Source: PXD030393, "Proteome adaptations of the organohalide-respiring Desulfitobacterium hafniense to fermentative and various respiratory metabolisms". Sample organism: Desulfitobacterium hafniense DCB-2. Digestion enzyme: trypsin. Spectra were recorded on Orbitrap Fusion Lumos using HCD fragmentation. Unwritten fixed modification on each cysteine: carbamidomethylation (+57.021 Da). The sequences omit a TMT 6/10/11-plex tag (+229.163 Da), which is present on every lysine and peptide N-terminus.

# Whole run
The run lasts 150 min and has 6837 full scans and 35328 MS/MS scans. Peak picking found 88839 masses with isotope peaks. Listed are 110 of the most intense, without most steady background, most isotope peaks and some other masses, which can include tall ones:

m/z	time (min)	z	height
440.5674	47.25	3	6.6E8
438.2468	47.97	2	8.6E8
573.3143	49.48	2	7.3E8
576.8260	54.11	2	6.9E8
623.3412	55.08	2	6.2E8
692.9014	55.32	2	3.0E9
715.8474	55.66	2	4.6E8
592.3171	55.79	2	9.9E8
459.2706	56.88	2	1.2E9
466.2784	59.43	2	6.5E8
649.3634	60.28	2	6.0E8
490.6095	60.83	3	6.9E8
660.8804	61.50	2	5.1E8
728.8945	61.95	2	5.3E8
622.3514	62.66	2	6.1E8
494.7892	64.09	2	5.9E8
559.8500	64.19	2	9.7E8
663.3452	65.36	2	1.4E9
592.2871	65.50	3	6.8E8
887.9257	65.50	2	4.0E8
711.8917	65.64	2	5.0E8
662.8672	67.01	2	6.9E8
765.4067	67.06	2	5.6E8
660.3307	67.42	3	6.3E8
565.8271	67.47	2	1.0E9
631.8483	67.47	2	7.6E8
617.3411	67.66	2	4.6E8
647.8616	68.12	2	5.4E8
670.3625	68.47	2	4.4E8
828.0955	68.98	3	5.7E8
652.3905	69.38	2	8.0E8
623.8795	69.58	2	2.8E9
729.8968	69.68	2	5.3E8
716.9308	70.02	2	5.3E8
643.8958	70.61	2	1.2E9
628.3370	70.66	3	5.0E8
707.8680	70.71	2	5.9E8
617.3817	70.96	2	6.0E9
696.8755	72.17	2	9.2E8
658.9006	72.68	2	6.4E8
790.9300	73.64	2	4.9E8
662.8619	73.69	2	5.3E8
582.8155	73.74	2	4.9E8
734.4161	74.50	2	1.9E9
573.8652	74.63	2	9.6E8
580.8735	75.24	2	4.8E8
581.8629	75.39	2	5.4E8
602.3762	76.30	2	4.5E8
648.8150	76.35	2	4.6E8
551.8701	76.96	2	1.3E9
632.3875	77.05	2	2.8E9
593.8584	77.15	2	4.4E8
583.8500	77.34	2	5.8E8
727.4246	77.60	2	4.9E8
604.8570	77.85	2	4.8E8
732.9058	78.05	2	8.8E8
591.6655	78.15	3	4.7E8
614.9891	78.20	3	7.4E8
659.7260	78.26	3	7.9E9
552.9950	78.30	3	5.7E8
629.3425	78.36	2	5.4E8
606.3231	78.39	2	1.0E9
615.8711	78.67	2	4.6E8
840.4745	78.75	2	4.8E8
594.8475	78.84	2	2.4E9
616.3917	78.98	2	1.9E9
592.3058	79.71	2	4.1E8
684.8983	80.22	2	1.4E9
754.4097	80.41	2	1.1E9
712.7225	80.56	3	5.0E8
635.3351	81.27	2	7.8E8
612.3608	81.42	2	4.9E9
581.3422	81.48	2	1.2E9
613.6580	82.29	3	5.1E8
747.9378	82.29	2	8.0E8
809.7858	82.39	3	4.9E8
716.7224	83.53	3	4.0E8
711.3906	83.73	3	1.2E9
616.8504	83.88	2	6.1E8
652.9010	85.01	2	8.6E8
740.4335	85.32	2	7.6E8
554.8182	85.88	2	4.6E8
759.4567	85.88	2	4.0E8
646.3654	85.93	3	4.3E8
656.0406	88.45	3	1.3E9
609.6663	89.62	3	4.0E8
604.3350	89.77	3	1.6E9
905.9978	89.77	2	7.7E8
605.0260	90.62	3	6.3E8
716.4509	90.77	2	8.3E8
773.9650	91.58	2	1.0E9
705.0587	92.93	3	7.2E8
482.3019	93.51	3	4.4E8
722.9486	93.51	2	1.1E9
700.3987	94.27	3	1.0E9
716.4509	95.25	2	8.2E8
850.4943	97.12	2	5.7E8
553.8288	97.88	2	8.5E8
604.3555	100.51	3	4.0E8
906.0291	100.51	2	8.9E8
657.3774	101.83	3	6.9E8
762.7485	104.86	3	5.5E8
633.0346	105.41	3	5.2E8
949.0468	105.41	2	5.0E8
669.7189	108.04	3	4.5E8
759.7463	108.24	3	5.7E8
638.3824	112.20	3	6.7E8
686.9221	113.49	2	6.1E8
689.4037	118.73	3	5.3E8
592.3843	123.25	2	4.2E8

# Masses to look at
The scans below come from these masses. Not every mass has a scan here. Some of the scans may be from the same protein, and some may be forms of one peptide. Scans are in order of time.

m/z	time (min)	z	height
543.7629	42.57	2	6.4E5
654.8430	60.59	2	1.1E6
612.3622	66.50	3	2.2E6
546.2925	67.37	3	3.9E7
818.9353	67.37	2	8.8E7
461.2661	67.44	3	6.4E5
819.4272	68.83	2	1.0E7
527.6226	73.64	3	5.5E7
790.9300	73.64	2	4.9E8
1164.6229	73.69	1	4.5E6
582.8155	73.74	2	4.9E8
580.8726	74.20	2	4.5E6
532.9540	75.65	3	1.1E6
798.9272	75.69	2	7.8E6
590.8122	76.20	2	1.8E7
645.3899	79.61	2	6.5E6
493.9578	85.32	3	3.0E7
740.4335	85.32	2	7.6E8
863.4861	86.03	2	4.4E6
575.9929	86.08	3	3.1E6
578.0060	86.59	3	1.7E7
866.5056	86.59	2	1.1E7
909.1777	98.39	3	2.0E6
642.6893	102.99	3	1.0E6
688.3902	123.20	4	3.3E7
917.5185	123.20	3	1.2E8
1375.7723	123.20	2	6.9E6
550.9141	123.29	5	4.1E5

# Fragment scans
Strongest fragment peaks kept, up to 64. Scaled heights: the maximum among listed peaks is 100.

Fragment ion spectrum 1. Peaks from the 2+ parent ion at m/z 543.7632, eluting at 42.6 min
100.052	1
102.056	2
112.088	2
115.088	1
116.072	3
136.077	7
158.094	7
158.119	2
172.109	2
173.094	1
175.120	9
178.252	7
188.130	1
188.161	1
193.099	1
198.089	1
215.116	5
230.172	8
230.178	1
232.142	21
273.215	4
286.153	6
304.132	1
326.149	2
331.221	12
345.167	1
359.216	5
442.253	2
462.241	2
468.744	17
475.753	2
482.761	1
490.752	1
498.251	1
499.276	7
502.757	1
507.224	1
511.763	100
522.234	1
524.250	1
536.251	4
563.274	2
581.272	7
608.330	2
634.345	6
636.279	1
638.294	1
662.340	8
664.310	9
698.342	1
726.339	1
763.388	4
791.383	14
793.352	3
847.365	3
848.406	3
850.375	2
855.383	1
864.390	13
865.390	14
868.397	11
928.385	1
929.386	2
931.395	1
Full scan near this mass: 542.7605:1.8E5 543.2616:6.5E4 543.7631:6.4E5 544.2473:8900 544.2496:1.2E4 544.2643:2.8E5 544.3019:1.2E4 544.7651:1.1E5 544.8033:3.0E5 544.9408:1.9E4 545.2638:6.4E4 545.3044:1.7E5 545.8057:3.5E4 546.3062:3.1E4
Proposed sequence: Q(+0.98)M(+15.99)GYEGR
Assignment confidence: confident
Source protein: Citryl-CoA lyase (Dhaf_3086, B8G048)
Interpreted peaks: [(102.056, "E immonium"), (112.088, "R-NH3 immonium"), (136.077, "Y immonium"), (158.094, "y1-NH3"), (175.120, "y1"), (215.116, "y2-NH3"), (230.172, "tag ion"), (232.142, "y2"), (331.221, "a1"), (359.216, "b1"), (442.253, "b2-CH4SO"), (499.276, "b3-CH4SO"), (507.224, "y4-NH3"), (511.763, "precursor-CH4SO^2+"), (524.250, "y4"), (563.274, "b3"), (581.272, "y5"), (662.340, "b4-CH4SO"), (664.310, "y6-CH4SO"), (698.342, "a4"), (726.339, "b4"), (791.383, "b5-CH4SO"), (848.406, "b6-CH4SO"), (855.383, "b5")]

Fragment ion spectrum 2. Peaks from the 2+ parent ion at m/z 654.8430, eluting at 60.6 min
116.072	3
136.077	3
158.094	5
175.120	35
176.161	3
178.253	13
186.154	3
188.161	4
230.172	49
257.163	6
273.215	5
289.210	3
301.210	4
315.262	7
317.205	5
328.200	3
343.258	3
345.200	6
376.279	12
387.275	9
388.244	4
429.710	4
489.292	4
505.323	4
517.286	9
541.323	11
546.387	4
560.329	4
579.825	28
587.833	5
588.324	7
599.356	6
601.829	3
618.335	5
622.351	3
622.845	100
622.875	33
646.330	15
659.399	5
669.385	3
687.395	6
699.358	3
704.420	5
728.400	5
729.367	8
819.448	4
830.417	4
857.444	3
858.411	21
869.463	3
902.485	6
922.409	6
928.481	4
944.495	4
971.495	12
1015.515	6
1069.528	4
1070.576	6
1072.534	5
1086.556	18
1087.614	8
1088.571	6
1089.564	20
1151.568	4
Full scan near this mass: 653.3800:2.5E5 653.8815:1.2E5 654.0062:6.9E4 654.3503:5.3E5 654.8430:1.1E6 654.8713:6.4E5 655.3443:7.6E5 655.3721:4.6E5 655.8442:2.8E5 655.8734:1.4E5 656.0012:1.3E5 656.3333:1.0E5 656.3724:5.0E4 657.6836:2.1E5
Proposed sequence: SAEEM(+15.99)ELVR
Assignment confidence: confident
Source protein: Peptidase M24 (Dhaf_1858, B8FQK9)
Interpreted peaks: [(158.094, "y1-NH3"), (175.120, "y1"), (230.172, "tag ion"), (257.163, "y2-NH3"), (289.210, "a1"), (317.205, "b1"), (387.275, "y3"), (388.244, "b2"), (489.292, "a3"), (517.286, "b3"), (599.356, "y5-CH4SO"), (618.335, "a4"), (622.845, "precursor-CH4SO^2+"), (646.330, "b4"), (728.400, "y6-CH4SO"), (729.367, "b5-CH4SO"), (857.444, "y7-CH4SO"), (858.411, "b6-CH4SO"), (922.409, "b6"), (928.481, "y8-CH4SO"), (971.495, "b7-CH4SO")]

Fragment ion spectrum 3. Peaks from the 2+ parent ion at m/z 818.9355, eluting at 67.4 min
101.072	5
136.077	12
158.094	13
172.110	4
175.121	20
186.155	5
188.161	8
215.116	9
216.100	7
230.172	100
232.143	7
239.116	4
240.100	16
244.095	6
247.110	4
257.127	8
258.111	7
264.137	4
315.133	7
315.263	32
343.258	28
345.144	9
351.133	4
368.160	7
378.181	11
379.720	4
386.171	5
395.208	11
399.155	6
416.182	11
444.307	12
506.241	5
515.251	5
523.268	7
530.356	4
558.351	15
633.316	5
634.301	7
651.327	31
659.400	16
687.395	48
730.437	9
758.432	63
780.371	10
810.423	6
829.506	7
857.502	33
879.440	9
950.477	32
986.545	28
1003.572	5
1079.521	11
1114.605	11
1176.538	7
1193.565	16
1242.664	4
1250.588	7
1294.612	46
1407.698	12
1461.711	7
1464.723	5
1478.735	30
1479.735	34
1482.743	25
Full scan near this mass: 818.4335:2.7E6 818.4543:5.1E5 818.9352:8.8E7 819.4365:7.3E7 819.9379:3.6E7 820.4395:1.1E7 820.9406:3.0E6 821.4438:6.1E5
Proposed sequence: ITNEAVEQQYGR
Assignment confidence: confident
Source protein: Citryl-CoA lyase (Dhaf_3086, B8G048)
Interpreted peaks: [(101.072, "Q immonium"), (136.077, "Y immonium"), (158.094, "y1-NH3"), (175.121, "y1"), (215.116, "y2-NH3"), (216.100, "int TN"), (230.172, "tag ion"), (232.143, "y2"), (240.100, "int EQ-H2O"), (244.095, "int NE"), (257.127, "int QQ"), (258.111, "int EQ"), (315.133, "int NEA"), (315.263, "a1"), (343.258, "b1"), (345.144, "int TNE"), (368.160, "int EQQ-H2O"), (378.181, "y3-NH3"), (386.171, "int EQQ"), (395.208, "y3"), (416.182, "int TNEA"), (444.307, "b2"), (506.241, "y4-NH3"), (523.268, "y4"), (530.356, "a3"), (558.351, "b3"), (634.301, "y5-NH3"), (651.327, "y5"), (659.400, "a4"), (687.395, "b4"), (730.437, "a5"), (758.432, "b5"), (780.371, "y6"), (810.423, "precursor-NH3^2+"), (829.506, "a6"), (857.502, "b6"), (879.440, "y7"), (950.477, "y8"), (986.545, "b7"), (1079.521, "y9"), (1114.605, "b8"), (1176.538, "y10-NH3"), (1193.565, "y10"), (1242.664, "b9"), (1294.612, "y11")]

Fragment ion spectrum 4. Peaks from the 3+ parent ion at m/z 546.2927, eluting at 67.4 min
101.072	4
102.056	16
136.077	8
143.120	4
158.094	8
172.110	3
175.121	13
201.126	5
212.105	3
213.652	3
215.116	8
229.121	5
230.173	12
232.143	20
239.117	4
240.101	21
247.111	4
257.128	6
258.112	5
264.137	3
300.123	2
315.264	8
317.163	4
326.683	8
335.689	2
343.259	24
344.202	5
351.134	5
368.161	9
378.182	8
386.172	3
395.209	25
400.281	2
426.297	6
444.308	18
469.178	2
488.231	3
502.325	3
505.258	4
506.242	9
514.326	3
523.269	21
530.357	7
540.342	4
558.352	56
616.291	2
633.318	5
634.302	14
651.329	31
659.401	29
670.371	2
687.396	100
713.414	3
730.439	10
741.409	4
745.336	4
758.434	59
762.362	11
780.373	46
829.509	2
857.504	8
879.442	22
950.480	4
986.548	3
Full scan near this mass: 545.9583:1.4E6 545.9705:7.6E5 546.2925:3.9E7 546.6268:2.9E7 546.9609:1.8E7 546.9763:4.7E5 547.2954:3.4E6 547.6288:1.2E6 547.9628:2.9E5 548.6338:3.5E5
Same neutral mass as scan 3, in a different charge state and at about the same time. Shared peaks include scan 3's y1, y2, y3, y4, y5, y6, y7 and y8.
Proposed sequence: ITNEAVEQQYGR
Assignment confidence: confident
Source protein: Citryl-CoA lyase (Dhaf_3086, B8G048)
Interpreted peaks: [(101.072, "Q immonium"), (102.056, "E immonium"), (136.077, "Y immonium"), (158.094, "y1-NH3"), (175.121, "y1"), (201.126, "int VE-CO"), (215.116, "y2-NH3"), (229.121, "int VE"), (230.173, "tag ion"), (232.143, "y2"), (240.101, "int EQ-H2O"), (257.128, "int QQ"), (258.112, "int EQ"), (315.264, "a1"), (343.259, "b1"), (368.161, "int EQQ-H2O"), (378.182, "y3-NH3"), (386.172, "int EQQ"), (395.209, "y3"), (426.297, "b2-H2O"), (444.308, "b2"), (505.258, "y4-H2O"), (506.242, "y4-NH3"), (523.269, "y4"), (530.357, "a3"), (540.342, "b3-H2O"), (558.352, "b3"), (634.302, "y5-NH3"), (651.329, "y5"), (659.401, "a4"), (670.371, "b4-NH3"), (687.396, "b4"), (730.439, "a5"), (741.409, "b5-NH3"), (758.434, "b5"), (762.362, "y6-H2O"), (780.373, "y6"), (829.509, "a6"), (857.504, "b6"), (879.442, "y7"), (950.480, "y8"), (986.548, "b7")]

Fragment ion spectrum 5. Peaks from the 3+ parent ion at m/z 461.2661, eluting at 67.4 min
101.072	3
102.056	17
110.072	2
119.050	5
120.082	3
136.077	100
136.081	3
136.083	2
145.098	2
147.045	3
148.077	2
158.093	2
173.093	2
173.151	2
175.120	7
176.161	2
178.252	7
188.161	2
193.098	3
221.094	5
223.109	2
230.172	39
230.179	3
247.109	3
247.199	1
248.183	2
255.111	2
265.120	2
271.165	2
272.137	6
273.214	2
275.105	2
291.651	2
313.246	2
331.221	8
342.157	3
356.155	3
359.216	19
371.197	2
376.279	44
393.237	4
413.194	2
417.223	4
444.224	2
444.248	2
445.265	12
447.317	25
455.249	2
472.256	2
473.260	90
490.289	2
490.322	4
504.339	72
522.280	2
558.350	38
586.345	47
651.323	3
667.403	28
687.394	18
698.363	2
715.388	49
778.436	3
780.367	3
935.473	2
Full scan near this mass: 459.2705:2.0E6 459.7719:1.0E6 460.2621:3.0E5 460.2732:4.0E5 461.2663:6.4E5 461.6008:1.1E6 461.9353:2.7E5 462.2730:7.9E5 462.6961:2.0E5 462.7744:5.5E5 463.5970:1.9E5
Proposed sequence: ENLEYGAK
Assignment confidence: confident
Source protein: Citryl-CoA lyase (Dhaf_3086, B8G048)
Interpreted peaks: [(102.056, "E immonium"), (136.077, "Y immonium"), (193.098, "int YG-CO"), (221.094, "int YG"), (230.172, "tag ion"), (331.221, "a1"), (359.216, "b1"), (376.279, "y1"), (445.265, "a2"), (447.317, "y2"), (455.249, "b2-H2O"), (473.260, "b2"), (504.339, "y3"), (558.350, "a3"), (586.345, "b3"), (667.403, "y4"), (687.394, "a4"), (698.363, "b4-NH3"), (715.388, "b4"), (778.436, "y5-H2O"), (935.473, "b6")]

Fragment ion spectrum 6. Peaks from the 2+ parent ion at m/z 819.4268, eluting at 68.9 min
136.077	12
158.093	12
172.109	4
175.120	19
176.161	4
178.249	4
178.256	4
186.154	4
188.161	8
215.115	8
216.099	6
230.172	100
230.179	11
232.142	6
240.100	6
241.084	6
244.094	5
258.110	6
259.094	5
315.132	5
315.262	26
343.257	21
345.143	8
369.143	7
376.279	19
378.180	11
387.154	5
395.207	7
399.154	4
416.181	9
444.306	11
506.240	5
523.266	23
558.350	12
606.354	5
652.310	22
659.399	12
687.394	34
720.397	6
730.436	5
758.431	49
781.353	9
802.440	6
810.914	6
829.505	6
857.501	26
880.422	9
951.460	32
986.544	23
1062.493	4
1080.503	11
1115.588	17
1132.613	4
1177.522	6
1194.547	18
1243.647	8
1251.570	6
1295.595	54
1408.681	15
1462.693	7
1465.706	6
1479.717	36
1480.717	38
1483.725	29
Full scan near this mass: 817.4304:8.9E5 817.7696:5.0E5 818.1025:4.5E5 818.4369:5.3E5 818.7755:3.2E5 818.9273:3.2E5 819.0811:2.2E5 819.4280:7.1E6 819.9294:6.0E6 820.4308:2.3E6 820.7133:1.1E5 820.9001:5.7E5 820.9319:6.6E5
Compared with scan 3, the neutral mass is about 0.98 Da heavier. Shared peaks include that scan's b4, b5, b6, b7, y1, y2, y3 and y4. Shifted by that mass: that scan's b8 to 1115.588, b9 to 1243.647, y5 to 652.310, y6 to 781.353, y7 to 880.422.
Proposed sequence: ITNEAVEQ(+0.98)QYGR
Assignment confidence: confident
Source protein: Citryl-CoA lyase (Dhaf_3086, B8G048)
Interpreted peaks: [(136.077, "Y immonium"), (158.093, "y1-NH3"), (175.120, "y1"), (215.115, "y2-NH3"), (216.099, "int TN"), (230.172, "tag ion"), (232.142, "y2"), (241.084, "int EQ(+0.98)-H2O"), (244.094, "int NE"), (258.110, "int Q(+0.98)Q"), (259.094, "int EQ(+0.98)"), (315.132, "int NEA"), (315.262, "a1"), (343.257, "b1"), (345.143, "int TNE"), (369.143, "int EQ(+0.98)Q-H2O"), (378.180, "y3-NH3"), (387.154, "int EQ(+0.98)Q"), (395.207, "y3"), (416.181, "int TNEA"), (444.306, "b2"), (506.240, "y4-NH3"), (523.266, "y4"), (558.350, "b3"), (652.310, "y5"), (659.399, "a4"), (687.394, "b4"), (730.436, "a5"), (758.431, "b5"), (781.353, "y6"), (810.914, "precursor-NH3^2+"), (829.505, "a6"), (857.501, "b6"), (880.422, "y7"), (951.460, "y8"), (986.544, "b7"), (1062.493, "y9-H2O"), (1080.503, "y9"), (1115.588, "b8"), (1177.522, "y10-NH3"), (1194.547, "y10"), (1243.647, "b9"), (1295.595, "y11")]

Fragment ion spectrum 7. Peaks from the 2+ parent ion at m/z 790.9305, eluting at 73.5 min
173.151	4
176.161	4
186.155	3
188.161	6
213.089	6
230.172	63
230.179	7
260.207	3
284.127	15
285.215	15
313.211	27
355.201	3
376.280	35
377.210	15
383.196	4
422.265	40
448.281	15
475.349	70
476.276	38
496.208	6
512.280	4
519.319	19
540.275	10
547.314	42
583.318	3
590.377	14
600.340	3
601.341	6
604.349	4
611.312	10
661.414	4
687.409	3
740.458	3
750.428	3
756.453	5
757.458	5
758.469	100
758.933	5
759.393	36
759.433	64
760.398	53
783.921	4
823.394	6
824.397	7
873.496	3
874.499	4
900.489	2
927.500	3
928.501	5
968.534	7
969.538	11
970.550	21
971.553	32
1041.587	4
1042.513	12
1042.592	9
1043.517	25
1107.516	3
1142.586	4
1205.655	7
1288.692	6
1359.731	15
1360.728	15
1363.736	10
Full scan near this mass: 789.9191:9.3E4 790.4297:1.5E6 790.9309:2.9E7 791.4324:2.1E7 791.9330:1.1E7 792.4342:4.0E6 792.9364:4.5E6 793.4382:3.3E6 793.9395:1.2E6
Proposed sequence: M(+15.99)YAPDPADVK
Assignment confidence: confident
Source protein: Citryl-CoA lyase (Dhaf_3086, B8G048)
Interpreted peaks: [(230.172, "tag ion"), (284.127, "int APD"), (376.280, "y1"), (377.210, "b1"), (383.196, "int PADV"), (475.349, "y2"), (476.276, "b2-CH4SO"), (496.208, "int PDPAD"), (512.280, "a2"), (540.275, "b2"), (547.314, "b3-CH4SO"), (583.318, "a3"), (590.377, "y3"), (611.312, "b3"), (661.414, "y4"), (740.458, "y5-H2O"), (758.469, "y5"), (758.933, "precursor-CH4SO^2+"), (759.393, "b5-CH4SO"), (823.394, "b5"), (873.496, "y6"), (970.550, "y7"), (1041.587, "y8"), (1042.513, "b8-CH4SO")]

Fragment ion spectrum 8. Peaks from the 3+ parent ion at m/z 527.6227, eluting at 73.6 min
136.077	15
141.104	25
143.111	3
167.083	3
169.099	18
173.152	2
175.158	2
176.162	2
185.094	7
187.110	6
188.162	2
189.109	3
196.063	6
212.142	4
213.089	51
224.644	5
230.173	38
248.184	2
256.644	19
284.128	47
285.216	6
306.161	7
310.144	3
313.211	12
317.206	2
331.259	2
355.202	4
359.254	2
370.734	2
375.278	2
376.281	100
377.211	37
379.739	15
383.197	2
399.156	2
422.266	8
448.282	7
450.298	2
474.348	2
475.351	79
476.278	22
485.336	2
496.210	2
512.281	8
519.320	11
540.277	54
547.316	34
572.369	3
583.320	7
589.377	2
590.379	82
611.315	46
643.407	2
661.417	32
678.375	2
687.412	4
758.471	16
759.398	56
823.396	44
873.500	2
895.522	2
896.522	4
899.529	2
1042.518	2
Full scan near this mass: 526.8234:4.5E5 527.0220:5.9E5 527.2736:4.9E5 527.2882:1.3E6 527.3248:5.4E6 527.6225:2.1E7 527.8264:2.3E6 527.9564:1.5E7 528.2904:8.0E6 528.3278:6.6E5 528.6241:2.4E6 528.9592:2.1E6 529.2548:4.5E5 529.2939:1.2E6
The same neutral mass as scan 7, at another charge and at about the same time. Recurring here: scan 7's b3, b5, y1, y2, y3, y4, y5 and y6.
Proposed sequence: M(+15.99)YAPDPADVK
Assignment confidence: confident
Source protein: Citryl-CoA lyase (Dhaf_3086, B8G048)
Interpreted peaks: [(136.077, "Y immonium"), (141.104, "int AP-CO"), (169.099, "int AP"), (185.094, "int PD-CO"), (213.089, "int PD"), (230.173, "tag ion"), (284.128, "int APD"), (310.144, "int PDP"), (359.254, "y1-NH3"), (370.734, "y5-H2O^2+"), (376.281, "y1"), (377.211, "b1"), (379.739, "y5^2+"), (383.197, "int PADV"), (399.156, "int DPAD"), (475.351, "y2"), (476.278, "b2-CH4SO"), (496.210, "int PDPAD"), (512.281, "a2"), (540.277, "b2"), (547.316, "b3-CH4SO"), (572.369, "y3-H2O"), (583.320, "a3"), (590.379, "y3"), (611.315, "b3"), (643.407, "y4-H2O"), (661.417, "y4"), (758.471, "y5"), (759.398, "b5-CH4SO"), (823.396, "b5"), (873.500, "y6"), (1042.518, "b8-CH4SO")]

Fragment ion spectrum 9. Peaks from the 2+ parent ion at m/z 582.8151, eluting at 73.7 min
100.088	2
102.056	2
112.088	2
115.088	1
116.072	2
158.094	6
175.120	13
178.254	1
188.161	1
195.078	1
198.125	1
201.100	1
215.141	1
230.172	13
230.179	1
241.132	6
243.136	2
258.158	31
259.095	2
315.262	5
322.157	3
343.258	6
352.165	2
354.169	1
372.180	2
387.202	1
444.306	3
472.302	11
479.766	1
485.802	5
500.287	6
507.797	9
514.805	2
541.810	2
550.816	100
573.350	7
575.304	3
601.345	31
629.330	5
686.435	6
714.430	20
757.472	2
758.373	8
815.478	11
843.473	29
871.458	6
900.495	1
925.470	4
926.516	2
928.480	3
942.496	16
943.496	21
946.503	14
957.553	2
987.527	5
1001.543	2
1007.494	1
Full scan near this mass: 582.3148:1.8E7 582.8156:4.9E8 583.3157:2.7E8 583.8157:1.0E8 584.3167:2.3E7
Proposed sequence: LEELEM(+15.99)R
Assignment confidence: confident
Source protein: Citryl-CoA lyase (Dhaf_3086, B8G048)
Interpreted peaks: [(102.056, "E immonium"), (112.088, "R-NH3 immonium"), (158.094, "y1-NH3"), (175.120, "y1"), (230.172, "tag ion"), (258.158, "y2-CH4SO"), (315.262, "a1"), (322.157, "y2"), (343.258, "b1"), (354.169, "int EEL-H2O"), (372.180, "int EEL"), (387.202, "y3-CH4SO"), (444.306, "a2"), (472.302, "b2"), (500.287, "y4-CH4SO"), (550.816, "precursor-CH4SO^2+"), (573.350, "a3"), (601.345, "b3"), (629.330, "y5-CH4SO"), (686.435, "a4"), (714.430, "b4"), (758.373, "y6-CH4SO"), (815.478, "a5"), (843.473, "b5"), (926.516, "b6-CH4SO")]

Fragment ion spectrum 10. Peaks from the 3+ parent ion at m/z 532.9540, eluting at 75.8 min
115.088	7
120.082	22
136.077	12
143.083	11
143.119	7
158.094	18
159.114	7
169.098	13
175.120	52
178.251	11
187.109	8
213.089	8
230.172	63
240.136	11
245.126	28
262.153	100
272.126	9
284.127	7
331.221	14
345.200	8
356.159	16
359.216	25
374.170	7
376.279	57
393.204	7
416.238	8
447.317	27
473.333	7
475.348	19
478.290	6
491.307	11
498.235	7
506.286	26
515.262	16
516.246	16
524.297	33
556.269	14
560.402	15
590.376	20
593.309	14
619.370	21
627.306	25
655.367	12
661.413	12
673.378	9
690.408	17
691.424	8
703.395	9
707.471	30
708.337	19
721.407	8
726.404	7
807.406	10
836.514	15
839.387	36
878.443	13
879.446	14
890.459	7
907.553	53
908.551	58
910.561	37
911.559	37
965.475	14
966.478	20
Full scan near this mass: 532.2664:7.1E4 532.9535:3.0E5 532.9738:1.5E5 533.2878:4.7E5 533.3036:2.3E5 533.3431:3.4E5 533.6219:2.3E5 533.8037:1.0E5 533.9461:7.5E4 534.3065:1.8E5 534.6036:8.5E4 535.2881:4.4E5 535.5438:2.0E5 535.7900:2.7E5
Against scan 7, this peptide measures about 15.99 Da heavier. The peaks in common include scan 7's y1, y2, y3 and y4. Shifted by that mass: scan 7's b1 to 393.204, b2 to 556.269, b3 to 627.306, b5 to 839.387.
Proposed sequence: M(+31.99)YAPDPADVK
Assignment confidence: fairly confident
Source protein: Citryl-CoA lyase (Dhaf_3086, B8G048)
Interpreted peaks: [(136.077, "Y immonium"), (230.172, "tag ion"), (376.279, "y1"), (393.204, "b1"), (475.348, "y2"), (556.269, "b2"), (590.376, "y3"), (627.306, "b3"), (661.413, "y4"), (839.387, "b5")]

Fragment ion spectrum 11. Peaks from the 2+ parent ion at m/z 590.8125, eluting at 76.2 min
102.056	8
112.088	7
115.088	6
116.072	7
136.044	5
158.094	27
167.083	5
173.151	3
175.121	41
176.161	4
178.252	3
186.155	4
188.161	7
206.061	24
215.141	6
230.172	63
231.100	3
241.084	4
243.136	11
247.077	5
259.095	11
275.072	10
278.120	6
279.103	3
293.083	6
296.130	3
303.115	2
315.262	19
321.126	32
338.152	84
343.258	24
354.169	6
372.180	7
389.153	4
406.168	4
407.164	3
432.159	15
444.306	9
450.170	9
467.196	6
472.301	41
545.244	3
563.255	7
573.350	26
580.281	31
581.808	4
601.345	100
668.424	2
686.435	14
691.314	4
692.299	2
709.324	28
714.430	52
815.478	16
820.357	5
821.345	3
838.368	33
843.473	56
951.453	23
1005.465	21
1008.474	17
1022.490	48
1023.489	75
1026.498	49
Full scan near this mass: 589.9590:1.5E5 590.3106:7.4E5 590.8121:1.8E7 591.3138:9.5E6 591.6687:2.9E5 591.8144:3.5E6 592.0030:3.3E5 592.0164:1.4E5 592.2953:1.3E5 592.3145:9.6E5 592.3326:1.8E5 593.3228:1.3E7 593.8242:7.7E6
Compared with scan 9, the neutral mass is about 15.99 Da heavier. The peaks in common include that scan's b1, b2, b3, b4, b5 and y1. Moved by the same mass: that scan's y2 to 338.152.
Proposed sequence: LEELEM(+31.99)R
Assignment confidence: fairly confident
Source protein: Citryl-CoA lyase (Dhaf_3086, B8G048)
Interpreted peaks: [(102.056, "E immonium"), (112.088, "R-NH3 immonium"), (158.094, "y1-NH3"), (175.121, "y1"), (215.141, "int EL-CO"), (230.172, "tag ion"), (231.100, "int EE-CO"), (241.084, "int EE-H2O"), (243.136, "int EL"), (259.095, "int EE"), (275.072, "int EM(+31.99)-H2O"), (293.083, "int EM(+31.99)"), (315.262, "a1"), (321.126, "y2-NH3"), (338.152, "y2"), (343.258, "b1"), (354.169, "int EEL-H2O"), (372.180, "int EEL"), (406.168, "int LEM(+31.99)"), (444.306, "a2"), (450.170, "y3-NH3"), (467.196, "y3"), (472.301, "b2"), (563.255, "y4-NH3"), (573.350, "a3"), (580.281, "y4"), (581.808, "precursor-H2O^2+"), (601.345, "b3"), (686.435, "a4"), (691.314, "y5-H2O"), (692.299, "y5-NH3"), (709.324, "y5"), (714.430, "b4"), (815.478, "a5"), (820.357, "y6-H2O"), (821.345, "y6-NH3"), (838.368, "y6"), (843.473, "b5")]

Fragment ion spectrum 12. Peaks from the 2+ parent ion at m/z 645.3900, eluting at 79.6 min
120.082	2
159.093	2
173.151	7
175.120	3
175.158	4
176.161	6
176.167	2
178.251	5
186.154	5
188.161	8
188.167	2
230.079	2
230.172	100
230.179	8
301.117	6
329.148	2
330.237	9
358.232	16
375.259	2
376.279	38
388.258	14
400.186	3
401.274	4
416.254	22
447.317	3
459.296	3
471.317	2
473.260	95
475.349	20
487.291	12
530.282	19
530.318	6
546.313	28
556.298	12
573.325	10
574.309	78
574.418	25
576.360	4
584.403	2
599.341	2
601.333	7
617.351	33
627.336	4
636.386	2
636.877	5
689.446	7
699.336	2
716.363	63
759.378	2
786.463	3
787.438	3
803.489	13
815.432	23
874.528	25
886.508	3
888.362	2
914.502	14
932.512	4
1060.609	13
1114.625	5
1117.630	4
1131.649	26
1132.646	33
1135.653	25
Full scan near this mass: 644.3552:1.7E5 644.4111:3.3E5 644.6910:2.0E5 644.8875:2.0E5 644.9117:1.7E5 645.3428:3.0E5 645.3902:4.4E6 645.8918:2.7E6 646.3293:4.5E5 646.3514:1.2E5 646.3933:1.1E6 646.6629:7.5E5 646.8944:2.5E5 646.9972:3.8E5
Proposed sequence: WANDVVK
Assignment confidence: confident
Source protein: Citryl-CoA lyase (Dhaf_3086, B8G048)
Interpreted peaks: [(159.093, "W immonium"), (230.172, "tag ion"), (301.117, "int AND"), (329.148, "int NDV"), (376.279, "y1"), (388.258, "a1"), (400.186, "int ANDV"), (416.254, "b1"), (459.296, "a2"), (475.349, "y2"), (487.291, "b2"), (574.418, "y3"), (601.333, "b3"), (636.386, "precursor-H2O^2+"), (636.877, "precursor-NH3^2+"), (689.446, "y4"), (699.336, "b4-NH3"), (716.363, "b4"), (786.463, "y5-NH3"), (787.438, "a5"), (803.489, "y5"), (815.432, "b5"), (874.528, "y6"), (886.508, "a6"), (914.502, "b6")]

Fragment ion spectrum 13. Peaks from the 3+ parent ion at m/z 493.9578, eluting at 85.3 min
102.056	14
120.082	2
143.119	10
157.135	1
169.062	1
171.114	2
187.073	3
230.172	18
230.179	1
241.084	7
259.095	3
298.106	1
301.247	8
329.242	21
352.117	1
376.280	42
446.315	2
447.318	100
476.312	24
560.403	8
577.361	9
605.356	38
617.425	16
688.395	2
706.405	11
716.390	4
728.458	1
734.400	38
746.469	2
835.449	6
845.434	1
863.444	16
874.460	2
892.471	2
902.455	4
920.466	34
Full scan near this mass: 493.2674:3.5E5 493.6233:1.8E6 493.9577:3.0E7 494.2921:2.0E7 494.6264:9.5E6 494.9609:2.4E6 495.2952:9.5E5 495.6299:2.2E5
Proposed sequence: VFEEEGLAK
Assignment confidence: confident
Source protein: Citryl-CoA lyase (Dhaf_3086, B8G048)
Interpreted peaks: [(102.056, "E immonium"), (120.082, "F immonium"), (143.119, "int GL-CO"), (169.062, "int EG-H2O"), (171.114, "int GL"), (187.073, "int EG"), (230.172, "tag ion"), (241.084, "int EE-H2O"), (259.095, "int EE"), (301.247, "a1"), (329.242, "b1"), (376.280, "y1"), (447.318, "y2"), (476.312, "b2"), (560.403, "y3"), (577.361, "a3"), (605.356, "b3"), (617.425, "y4"), (706.405, "a4"), (716.390, "b4-H2O"), (728.458, "y5-H2O"), (734.400, "b4"), (746.469, "y5"), (835.449, "a5"), (845.434, "b5-H2O"), (863.444, "b5"), (892.471, "a6"), (902.455, "b6-H2O"), (920.466, "b6")]

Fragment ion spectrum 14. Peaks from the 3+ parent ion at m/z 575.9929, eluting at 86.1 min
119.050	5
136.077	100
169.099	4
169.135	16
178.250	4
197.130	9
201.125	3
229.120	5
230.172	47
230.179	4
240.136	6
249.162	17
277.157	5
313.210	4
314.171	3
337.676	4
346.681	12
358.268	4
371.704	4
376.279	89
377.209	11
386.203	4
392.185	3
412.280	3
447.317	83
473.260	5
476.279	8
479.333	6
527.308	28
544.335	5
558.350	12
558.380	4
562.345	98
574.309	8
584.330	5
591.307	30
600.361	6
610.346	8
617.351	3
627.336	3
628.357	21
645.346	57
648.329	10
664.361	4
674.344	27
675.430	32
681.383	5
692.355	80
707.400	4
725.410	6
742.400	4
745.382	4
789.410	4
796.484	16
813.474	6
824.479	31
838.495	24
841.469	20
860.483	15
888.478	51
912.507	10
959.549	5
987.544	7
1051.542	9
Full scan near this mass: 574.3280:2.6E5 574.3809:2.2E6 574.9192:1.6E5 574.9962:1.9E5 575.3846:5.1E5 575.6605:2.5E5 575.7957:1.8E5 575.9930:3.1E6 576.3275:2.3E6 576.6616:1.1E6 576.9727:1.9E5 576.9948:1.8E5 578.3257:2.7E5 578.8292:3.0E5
Proposed sequence: M(+15.99)VDTPVYLN(+0.98)AK
Assignment confidence: confident
Source protein: Citryl-CoA lyase (Dhaf_3086, B8G048)
Interpreted peaks: [(136.077, "Y immonium"), (169.135, "int PV-CO"), (197.130, "int PV"), (201.125, "int LN(+0.98)-CO"), (229.120, "int LN(+0.98)"), (230.172, "tag ion"), (249.162, "int YL-CO"), (277.157, "int YL"), (358.268, "y1-H2O"), (376.279, "y1"), (377.209, "b1"), (392.185, "int YLN(+0.98)"), (412.280, "b2-CH4SO"), (447.317, "y2"), (476.279, "b2"), (527.308, "b3-CH4SO"), (544.335, "y3-H2O"), (562.345, "y3"), (591.307, "b3"), (628.357, "b4-CH4SO"), (664.361, "a4"), (674.344, "b4-H2O"), (675.430, "y4"), (692.355, "b4"), (725.410, "b5-CH4SO"), (789.410, "b5"), (824.479, "b6-CH4SO"), (838.495, "y5"), (860.483, "a6"), (888.478, "b6"), (987.544, "b7-CH4SO"), (1051.542, "b7")]

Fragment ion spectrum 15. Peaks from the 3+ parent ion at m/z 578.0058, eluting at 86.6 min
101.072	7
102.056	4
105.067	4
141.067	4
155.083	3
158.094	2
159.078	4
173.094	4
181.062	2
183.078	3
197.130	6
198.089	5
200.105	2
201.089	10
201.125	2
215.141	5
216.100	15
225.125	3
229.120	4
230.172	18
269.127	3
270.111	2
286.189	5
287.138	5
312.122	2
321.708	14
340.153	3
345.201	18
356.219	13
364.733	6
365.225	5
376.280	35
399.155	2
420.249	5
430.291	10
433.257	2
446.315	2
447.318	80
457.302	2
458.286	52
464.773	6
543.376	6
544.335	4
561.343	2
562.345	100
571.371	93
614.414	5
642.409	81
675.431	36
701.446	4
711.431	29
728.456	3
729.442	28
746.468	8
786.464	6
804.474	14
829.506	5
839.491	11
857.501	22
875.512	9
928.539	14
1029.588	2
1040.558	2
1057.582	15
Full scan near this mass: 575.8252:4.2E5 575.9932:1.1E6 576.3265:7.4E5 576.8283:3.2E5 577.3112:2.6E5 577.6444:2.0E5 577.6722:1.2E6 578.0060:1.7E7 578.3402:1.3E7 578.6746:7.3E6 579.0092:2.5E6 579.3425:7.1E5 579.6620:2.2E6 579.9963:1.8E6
Proposed sequence: DILASQAEIDAK
Assignment confidence: confident
Source protein: Citryl-CoA lyase (Dhaf_3086, B8G048)
Interpreted peaks: [(101.072, "Q immonium"), (102.056, "E immonium"), (141.067, "int AS-H2O"), (159.078, "int AS"), (173.094, "int AE-CO"), (183.078, "int AE-H2O"), (198.089, "int SQ-H2O"), (200.105, "int QA"), (201.089, "int AE"), (201.125, "int ID-CO"), (216.100, "int SQ"), (229.120, "int ID"), (230.172, "tag ion"), (269.127, "int ASQ-H2O"), (287.138, "int ASQ"), (345.201, "b1"), (376.280, "y1"), (430.291, "a2"), (447.318, "y2"), (458.286, "b2"), (543.376, "a3"), (544.335, "y3-H2O"), (562.345, "y3"), (571.371, "b3"), (614.414, "a4"), (642.409, "b4"), (675.431, "y4"), (701.446, "a5"), (711.431, "b5-H2O"), (729.442, "b5"), (786.464, "y5-H2O"), (804.474, "y5"), (829.506, "a6"), (839.491, "b6-H2O"), (857.501, "b6"), (875.512, "y6"), (928.539, "b7"), (1029.588, "a8"), (1040.558, "b8-NH3"), (1057.582, "b8")]

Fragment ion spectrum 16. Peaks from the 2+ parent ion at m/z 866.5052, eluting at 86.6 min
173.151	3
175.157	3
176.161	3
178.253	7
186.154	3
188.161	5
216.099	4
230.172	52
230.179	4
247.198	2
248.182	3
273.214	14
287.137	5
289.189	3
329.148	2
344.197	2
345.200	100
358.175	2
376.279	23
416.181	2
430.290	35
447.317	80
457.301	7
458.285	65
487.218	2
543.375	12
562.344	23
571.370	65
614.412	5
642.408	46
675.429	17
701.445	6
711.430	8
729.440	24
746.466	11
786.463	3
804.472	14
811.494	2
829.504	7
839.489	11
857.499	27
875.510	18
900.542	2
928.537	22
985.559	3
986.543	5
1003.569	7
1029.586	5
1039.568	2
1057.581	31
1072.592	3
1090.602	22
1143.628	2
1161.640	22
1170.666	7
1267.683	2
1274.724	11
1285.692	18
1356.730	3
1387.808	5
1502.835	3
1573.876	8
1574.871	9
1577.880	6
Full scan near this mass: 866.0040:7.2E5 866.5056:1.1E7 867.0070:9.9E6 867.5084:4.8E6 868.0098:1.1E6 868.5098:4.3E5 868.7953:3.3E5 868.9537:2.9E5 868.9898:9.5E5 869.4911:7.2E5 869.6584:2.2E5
The same neutral mass as scan 15, in a different charge state and at about the same time. Shared peaks include scan 15's b7, b8, y1, y2, y3, y4, y5 and y6.
Proposed sequence: DILASQAEIDAK
Assignment confidence: confident
Source protein: Citryl-CoA lyase (Dhaf_3086, B8G048)
Interpreted peaks: [(216.099, "int SQ"), (230.172, "tag ion"), (287.137, "int ASQ"), (329.148, "int QAE"), (345.200, "b1"), (358.175, "int ASQA"), (376.279, "y1"), (416.181, "int SQAE"), (430.290, "a2"), (447.317, "y2"), (458.285, "b2"), (543.375, "a3"), (562.344, "y3"), (571.370, "b3"), (614.412, "a4"), (642.408, "b4"), (675.429, "y4"), (701.445, "a5"), (711.430, "b5-H2O"), (729.440, "b5"), (786.463, "y5-H2O"), (804.472, "y5"), (829.504, "a6"), (839.489, "b6-H2O"), (857.499, "b6"), (875.510, "y6"), (900.542, "a7"), (928.537, "b7"), (985.559, "y7-H2O"), (986.543, "y7-NH3"), (1003.569, "y7"), (1029.586, "a8"), (1039.568, "b8-H2O"), (1057.581, "b8"), (1072.592, "y8-H2O"), (1090.602, "y8"), (1143.628, "y9-H2O"), (1161.640, "y9"), (1170.666, "b9"), (1267.683, "b10-H2O"), (1274.724, "y10"), (1285.692, "b10"), (1356.730, "b11"), (1387.808, "y11")]

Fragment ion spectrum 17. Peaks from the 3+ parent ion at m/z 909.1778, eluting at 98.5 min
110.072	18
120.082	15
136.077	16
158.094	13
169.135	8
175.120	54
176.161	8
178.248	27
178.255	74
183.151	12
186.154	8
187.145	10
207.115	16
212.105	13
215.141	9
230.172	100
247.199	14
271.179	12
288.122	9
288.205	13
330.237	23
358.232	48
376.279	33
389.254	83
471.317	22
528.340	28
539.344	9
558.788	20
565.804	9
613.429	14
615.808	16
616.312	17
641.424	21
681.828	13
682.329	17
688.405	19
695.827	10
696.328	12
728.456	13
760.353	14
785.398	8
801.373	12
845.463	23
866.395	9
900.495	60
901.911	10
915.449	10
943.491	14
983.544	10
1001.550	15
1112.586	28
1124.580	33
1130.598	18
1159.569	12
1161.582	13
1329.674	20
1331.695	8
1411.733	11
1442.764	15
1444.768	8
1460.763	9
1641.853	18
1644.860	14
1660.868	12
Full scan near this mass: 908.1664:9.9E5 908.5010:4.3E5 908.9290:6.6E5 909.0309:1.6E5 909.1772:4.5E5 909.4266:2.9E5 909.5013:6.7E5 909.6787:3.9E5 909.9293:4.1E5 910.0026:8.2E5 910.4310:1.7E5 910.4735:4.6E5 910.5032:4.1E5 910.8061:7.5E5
Proposed sequence: unassigned

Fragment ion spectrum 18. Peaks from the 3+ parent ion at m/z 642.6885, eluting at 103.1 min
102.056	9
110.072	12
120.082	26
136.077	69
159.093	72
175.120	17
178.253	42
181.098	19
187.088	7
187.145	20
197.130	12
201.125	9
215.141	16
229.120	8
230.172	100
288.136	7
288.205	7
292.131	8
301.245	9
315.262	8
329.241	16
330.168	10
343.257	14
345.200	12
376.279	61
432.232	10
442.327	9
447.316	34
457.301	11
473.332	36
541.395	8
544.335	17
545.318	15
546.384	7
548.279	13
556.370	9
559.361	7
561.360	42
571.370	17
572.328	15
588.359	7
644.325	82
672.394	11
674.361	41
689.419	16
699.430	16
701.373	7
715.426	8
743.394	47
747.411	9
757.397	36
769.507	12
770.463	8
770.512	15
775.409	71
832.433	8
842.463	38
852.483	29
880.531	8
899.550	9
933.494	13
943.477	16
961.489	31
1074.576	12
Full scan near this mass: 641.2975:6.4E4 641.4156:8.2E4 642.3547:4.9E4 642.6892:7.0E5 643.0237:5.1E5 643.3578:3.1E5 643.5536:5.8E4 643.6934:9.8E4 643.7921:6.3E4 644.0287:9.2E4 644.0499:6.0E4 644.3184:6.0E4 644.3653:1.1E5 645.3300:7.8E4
Proposed sequence: DSLETWIYQNAK
Assignment confidence: confident
Source protein: Thoeris protein ThsB TIR-like domain-containing protein (Dhaf_4659, B8FXQ5)
Interpreted peaks: [(102.056, "E immonium"), (136.077, "Y immonium"), (159.093, "W immonium"), (201.125, "int SL"), (230.172, "tag ion"), (288.136, "int TW"), (292.131, "int YQ"), (330.168, "int SLE"), (345.200, "b1"), (376.279, "y1"), (432.232, "b2"), (447.316, "y2"), (544.335, "y3-NH3"), (545.318, "b3"), (561.360, "y3"), (672.394, "y4-NH3"), (674.361, "b4"), (689.419, "y4"), (747.411, "a5"), (757.397, "b5-H2O"), (775.409, "b5"), (852.483, "y5"), (933.494, "a6"), (943.477, "b6-H2O"), (961.489, "b6"), (1074.576, "b7")]

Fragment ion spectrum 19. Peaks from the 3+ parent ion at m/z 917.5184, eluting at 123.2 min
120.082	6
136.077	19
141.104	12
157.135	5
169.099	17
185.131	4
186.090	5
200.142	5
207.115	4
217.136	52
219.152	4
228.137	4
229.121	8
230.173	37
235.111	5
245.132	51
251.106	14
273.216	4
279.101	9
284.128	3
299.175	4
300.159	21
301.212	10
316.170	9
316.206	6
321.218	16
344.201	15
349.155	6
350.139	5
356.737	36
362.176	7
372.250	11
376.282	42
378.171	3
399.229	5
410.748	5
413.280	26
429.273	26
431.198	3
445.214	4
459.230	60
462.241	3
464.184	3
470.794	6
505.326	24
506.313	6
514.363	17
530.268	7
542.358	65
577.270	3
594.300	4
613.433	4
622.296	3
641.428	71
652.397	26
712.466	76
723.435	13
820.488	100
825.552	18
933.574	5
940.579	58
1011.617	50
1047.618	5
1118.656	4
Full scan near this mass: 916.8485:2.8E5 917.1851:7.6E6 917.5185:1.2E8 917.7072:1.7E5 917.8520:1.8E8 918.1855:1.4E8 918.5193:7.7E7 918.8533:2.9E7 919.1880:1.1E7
Proposed sequence: AAGIVAIDAPFVDYANIPAFEK
Assignment confidence: confident
Source protein: Citryl-CoA lyase (Dhaf_3086, B8G048)
Interpreted peaks: [(120.082, "F immonium"), (136.077, "Y immonium"), (141.104, "int AP-CO"), (157.135, "int AI-CO"), (169.099, "int AP"), (185.131, "int AI"), (186.090, "int AN"), (200.142, "int NI-CO"), (207.115, "int YA-CO"), (217.136, "int PF-CO"), (228.137, "int NI"), (229.121, "int ID"), (230.173, "tag ion"), (235.111, "int YA"), (245.132, "int PF"), (251.106, "int DY-CO"), (273.216, "a1"), (279.101, "int DY"), (284.128, "int DAP"), (299.175, "int ANI"), (300.159, "int AID"), (301.212, "b1"), (316.170, "int APF"), (344.201, "int PFV"), (349.155, "int YAN"), (350.139, "int DYA"), (362.176, "int FVD"), (372.250, "b2"), (376.282, "y1"), (378.171, "int VDY"), (399.229, "int VAID"), (410.748, "y5^2+"), (429.273, "b3"), (431.198, "int DAPF"), (445.214, "int PAFE"), (459.230, "int PFVD"), (462.241, "int YANI"), (464.184, "int DYAN"), (505.326, "y2"), (514.363, "a4"), (542.358, "b4"), (613.433, "a5"), (622.296, "int PFVDY"), (641.428, "b5"), (652.397, "y3"), (712.466, "b6"), (723.435, "y4"), (820.488, "y5"), (825.552, "b7"), (933.574, "y6"), (940.579, "b8"), (1011.617, "b9"), (1047.618, "y7"), (1118.656, "y8")]

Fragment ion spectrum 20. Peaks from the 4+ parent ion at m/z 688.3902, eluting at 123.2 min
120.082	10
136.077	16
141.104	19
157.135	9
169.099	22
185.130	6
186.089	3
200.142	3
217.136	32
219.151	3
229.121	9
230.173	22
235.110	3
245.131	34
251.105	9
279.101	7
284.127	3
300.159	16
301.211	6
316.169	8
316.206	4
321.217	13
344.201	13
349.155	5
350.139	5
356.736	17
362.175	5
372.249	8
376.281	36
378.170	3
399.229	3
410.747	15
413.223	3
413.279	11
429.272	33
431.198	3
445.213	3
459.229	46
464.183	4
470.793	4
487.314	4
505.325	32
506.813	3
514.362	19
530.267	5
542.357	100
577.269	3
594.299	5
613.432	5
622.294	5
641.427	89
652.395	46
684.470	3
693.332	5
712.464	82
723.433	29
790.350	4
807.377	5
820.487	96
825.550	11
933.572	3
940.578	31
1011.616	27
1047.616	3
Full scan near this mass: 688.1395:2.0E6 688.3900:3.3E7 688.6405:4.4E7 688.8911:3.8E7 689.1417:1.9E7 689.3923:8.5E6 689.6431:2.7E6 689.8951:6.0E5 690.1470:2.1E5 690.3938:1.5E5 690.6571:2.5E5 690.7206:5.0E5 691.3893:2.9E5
Same neutral mass as scan 19, in a different charge state and at about the same time. The peaks in common include scan 19's y1, y2, y3, y4, y5, y5^2+, y6 and y7.
Proposed sequence: AAGIVAIDAPFVDYANIPAFEK
Assignment confidence: confident
Source protein: Citryl-CoA lyase (Dhaf_3086, B8G048)
Interpreted peaks: [(120.082, "F immonium"), (136.077, "Y immonium"), (141.104, "int AP-CO"), (157.135, "int AI-CO"), (169.099, "int AP"), (185.130, "int AI"), (186.089, "int AN"), (217.136, "int PF-CO"), (229.121, "int ID"), (230.173, "tag ion"), (235.110, "int YA"), (245.131, "int PF"), (251.105, "int DY-CO"), (279.101, "int DY"), (284.127, "int DAP"), (300.159, "int AID"), (301.211, "b1"), (316.169, "int APF"), (344.201, "int PFV"), (349.155, "int YAN"), (350.139, "int DYA"), (362.175, "int FVD"), (372.249, "b2"), (376.281, "y1"), (378.170, "int VDY"), (399.229, "int VAID"), (410.747, "y5^2+"), (429.272, "b3"), (431.198, "int DAPF"), (445.213, "int PAFE"), (459.229, "int PFVD"), (464.183, "int DYAN"), (487.314, "y2-H2O"), (505.325, "y2"), (514.362, "a4"), (542.357, "b4"), (613.432, "a5"), (622.294, "int PFVDY"), (641.427, "b5"), (652.395, "y3"), (684.470, "a6"), (693.332, "int PFVDYA"), (712.464, "b6"), (723.433, "y4"), (820.487, "y5"), (825.550, "b7"), (933.572, "y6"), (940.578, "b8"), (1011.616, "b9"), (1047.616, "y7")]

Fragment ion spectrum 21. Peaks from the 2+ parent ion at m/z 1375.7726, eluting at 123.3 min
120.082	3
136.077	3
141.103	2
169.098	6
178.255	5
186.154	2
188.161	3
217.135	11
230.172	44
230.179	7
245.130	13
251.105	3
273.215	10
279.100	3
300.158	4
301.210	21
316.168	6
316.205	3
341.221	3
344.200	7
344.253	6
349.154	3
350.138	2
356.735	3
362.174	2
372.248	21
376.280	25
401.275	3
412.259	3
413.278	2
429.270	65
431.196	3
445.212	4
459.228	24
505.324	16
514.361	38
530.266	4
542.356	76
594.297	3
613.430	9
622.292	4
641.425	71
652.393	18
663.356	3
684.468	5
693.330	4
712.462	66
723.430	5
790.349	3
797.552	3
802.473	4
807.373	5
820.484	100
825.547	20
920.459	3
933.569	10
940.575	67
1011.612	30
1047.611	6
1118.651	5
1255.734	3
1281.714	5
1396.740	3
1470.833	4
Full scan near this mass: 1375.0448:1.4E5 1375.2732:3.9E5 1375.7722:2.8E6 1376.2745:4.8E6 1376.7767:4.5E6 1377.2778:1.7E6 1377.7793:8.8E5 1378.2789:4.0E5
Same neutral mass as scan 20, in a different charge state and at about the same time. Shared peaks include that scan's b9, y1, y2, y3, y4, y5, y6 and y7.
Proposed sequence: AAGIVAIDAPFVDYANIPAFEK
Assignment confidence: confident
Source protein: Citryl-CoA lyase (Dhaf_3086, B8G048)
Interpreted peaks: [(120.082, "F immonium"), (136.077, "Y immonium"), (141.103, "int AP-CO"), (169.098, "int AP"), (217.135, "int PF-CO"), (230.172, "tag ion"), (245.130, "int PF"), (251.105, "int DY-CO"), (273.215, "a1"), (279.100, "int DY"), (300.158, "int AID"), (301.210, "b1"), (316.168, "int APF"), (341.221, "int AGIV"), (344.200, "int PFV"), (344.253, "a2"), (349.154, "int YAN"), (350.138, "int DYA"), (362.174, "int FVD"), (372.248, "b2"), (376.280, "y1"), (401.275, "a3"), (429.270, "b3"), (431.196, "int DAPF"), (445.212, "int PAFE"), (459.228, "int PFVD"), (505.324, "y2"), (514.361, "a4"), (542.356, "b4"), (613.430, "a5"), (622.292, "int PFVDY"), (641.425, "b5"), (652.393, "y3"), (684.468, "a6"), (693.330, "int PFVDYA"), (712.462, "b6"), (723.430, "y4"), (797.552, "a7"), (802.473, "y5-H2O"), (820.484, "y5"), (825.547, "b7"), (933.569, "y6"), (940.575, "b8"), (1011.612, "b9"), (1047.611, "y7"), (1118.651, "y8"), (1255.734, "b11"), (1281.714, "y9"), (1396.740, "y10")]

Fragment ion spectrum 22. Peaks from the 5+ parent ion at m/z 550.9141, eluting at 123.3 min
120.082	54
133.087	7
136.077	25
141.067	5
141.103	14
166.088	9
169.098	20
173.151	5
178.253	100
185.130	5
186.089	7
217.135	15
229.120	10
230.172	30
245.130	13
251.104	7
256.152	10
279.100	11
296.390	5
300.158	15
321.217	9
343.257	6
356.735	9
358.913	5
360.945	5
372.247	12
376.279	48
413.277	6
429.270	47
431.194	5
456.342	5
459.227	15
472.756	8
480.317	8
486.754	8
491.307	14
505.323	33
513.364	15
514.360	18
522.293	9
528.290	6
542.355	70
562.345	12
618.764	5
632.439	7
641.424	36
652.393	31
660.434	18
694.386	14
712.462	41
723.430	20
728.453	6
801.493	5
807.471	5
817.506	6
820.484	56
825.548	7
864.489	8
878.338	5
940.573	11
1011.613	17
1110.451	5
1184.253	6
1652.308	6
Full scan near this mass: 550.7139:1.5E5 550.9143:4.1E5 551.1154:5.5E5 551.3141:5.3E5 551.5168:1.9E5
The same neutral mass as scan 19, at another charge and at about the same time. The peaks in common include scan 19's b7, b8, b9, y1, y2, y3, y4 and y5.
Proposed sequence: AAGIVAIDAPFVDYANIPAFEK
Assignment confidence: confident
Source protein: Citryl-CoA lyase (Dhaf_3086, B8G048)
Interpreted peaks: [(120.082, "F immonium"), (136.077, "Y immonium"), (141.103, "int AP-CO"), (169.098, "int AP"), (185.130, "int AI"), (186.089, "int AN"), (217.135, "int PF-CO"), (229.120, "int ID"), (230.172, "tag ion"), (245.130, "int PF"), (251.104, "int DY-CO"), (279.100, "int DY"), (300.158, "int AID"), (372.247, "b2"), (376.279, "y1"), (429.270, "b3"), (431.194, "int DAPF"), (459.227, "int PFVD"), (505.323, "y2"), (514.360, "a4"), (542.355, "b4"), (641.424, "b5"), (652.393, "y3"), (712.462, "b6"), (723.430, "y4"), (820.484, "y5"), (825.548, "b7"), (940.573, "b8"), (1011.613, "b9")]

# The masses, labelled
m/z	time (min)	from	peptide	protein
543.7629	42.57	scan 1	Q(+0.98)M(+15.99)GYEGR	Citryl-CoA lyase (B8G048)
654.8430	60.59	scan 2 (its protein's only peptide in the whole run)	SAEEM(+15.99)ELVR	Peptidase M24 (B8FQK9) (rests on one peptide)
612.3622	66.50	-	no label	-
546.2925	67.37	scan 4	ITNEAVEQQYGR	Citryl-CoA lyase (B8G048)
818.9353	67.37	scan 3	ITNEAVEQQYGR	Citryl-CoA lyase (B8G048)
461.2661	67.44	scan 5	ENLEYGAK	Citryl-CoA lyase (B8G048)
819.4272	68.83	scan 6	ITNEAVEQ(+0.98)QYGR	Citryl-CoA lyase (B8G048)
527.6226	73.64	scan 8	M(+15.99)YAPDPADVK	Citryl-CoA lyase (B8G048)
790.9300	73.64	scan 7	M(+15.99)YAPDPADVK	Citryl-CoA lyase (B8G048)
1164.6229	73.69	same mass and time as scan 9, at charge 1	LEELEM(+15.99)R	Citryl-CoA lyase (B8G048)
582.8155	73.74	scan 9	LEELEM(+15.99)R	Citryl-CoA lyase (B8G048)
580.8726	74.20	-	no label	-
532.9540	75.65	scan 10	M(+31.99)YAPDPADVK	Citryl-CoA lyase (B8G048)
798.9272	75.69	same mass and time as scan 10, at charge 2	M(+31.99)YAPDPADVK	Citryl-CoA lyase (B8G048)
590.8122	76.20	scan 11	LEELEM(+31.99)R	Citryl-CoA lyase (B8G048)
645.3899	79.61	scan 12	WANDVVK	Citryl-CoA lyase (B8G048)
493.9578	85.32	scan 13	VFEEEGLAK	Citryl-CoA lyase (B8G048)
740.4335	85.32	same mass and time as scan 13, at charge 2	VFEEEGLAK	Citryl-CoA lyase (B8G048)
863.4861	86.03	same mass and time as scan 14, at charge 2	M(+15.99)VDTPVYLN(+0.98)AK	Citryl-CoA lyase (B8G048)
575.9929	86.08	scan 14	M(+15.99)VDTPVYLN(+0.98)AK	Citryl-CoA lyase (B8G048)
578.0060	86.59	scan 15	DILASQAEIDAK	Citryl-CoA lyase (B8G048)
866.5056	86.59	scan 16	DILASQAEIDAK	Citryl-CoA lyase (B8G048)
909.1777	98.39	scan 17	no label	-
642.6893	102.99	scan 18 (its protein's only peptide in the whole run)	DSLETWIYQNAK	Thoeris protein ThsB TIR-like domain-containing protein (B8FXQ5) (rests on one peptide)
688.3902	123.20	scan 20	AAGIVAIDAPFVDYANIPAFEK	Citryl-CoA lyase (B8G048)
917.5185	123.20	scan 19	AAGIVAIDAPFVDYANIPAFEK	Citryl-CoA lyase (B8G048)
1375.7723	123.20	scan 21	AAGIVAIDAPFVDYANIPAFEK	Citryl-CoA lyase (B8G048)
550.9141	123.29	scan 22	AAGIVAIDAPFVDYANIPAFEK	Citryl-CoA lyase (B8G048)

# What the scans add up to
- Scans 1, 3, 4, 5, 6, 7, 8, 9, 10, 11, 12, 13, 14, 15, 16, 19, 20, 21 and 22: 10 peptides of Citryl-CoA lyase (Dhaf_3086, B8G048). These scans cover residues 51-58, 108-114, 165-176, 185-206, 213-219, 233-258 and 269-291 of its 295 residues.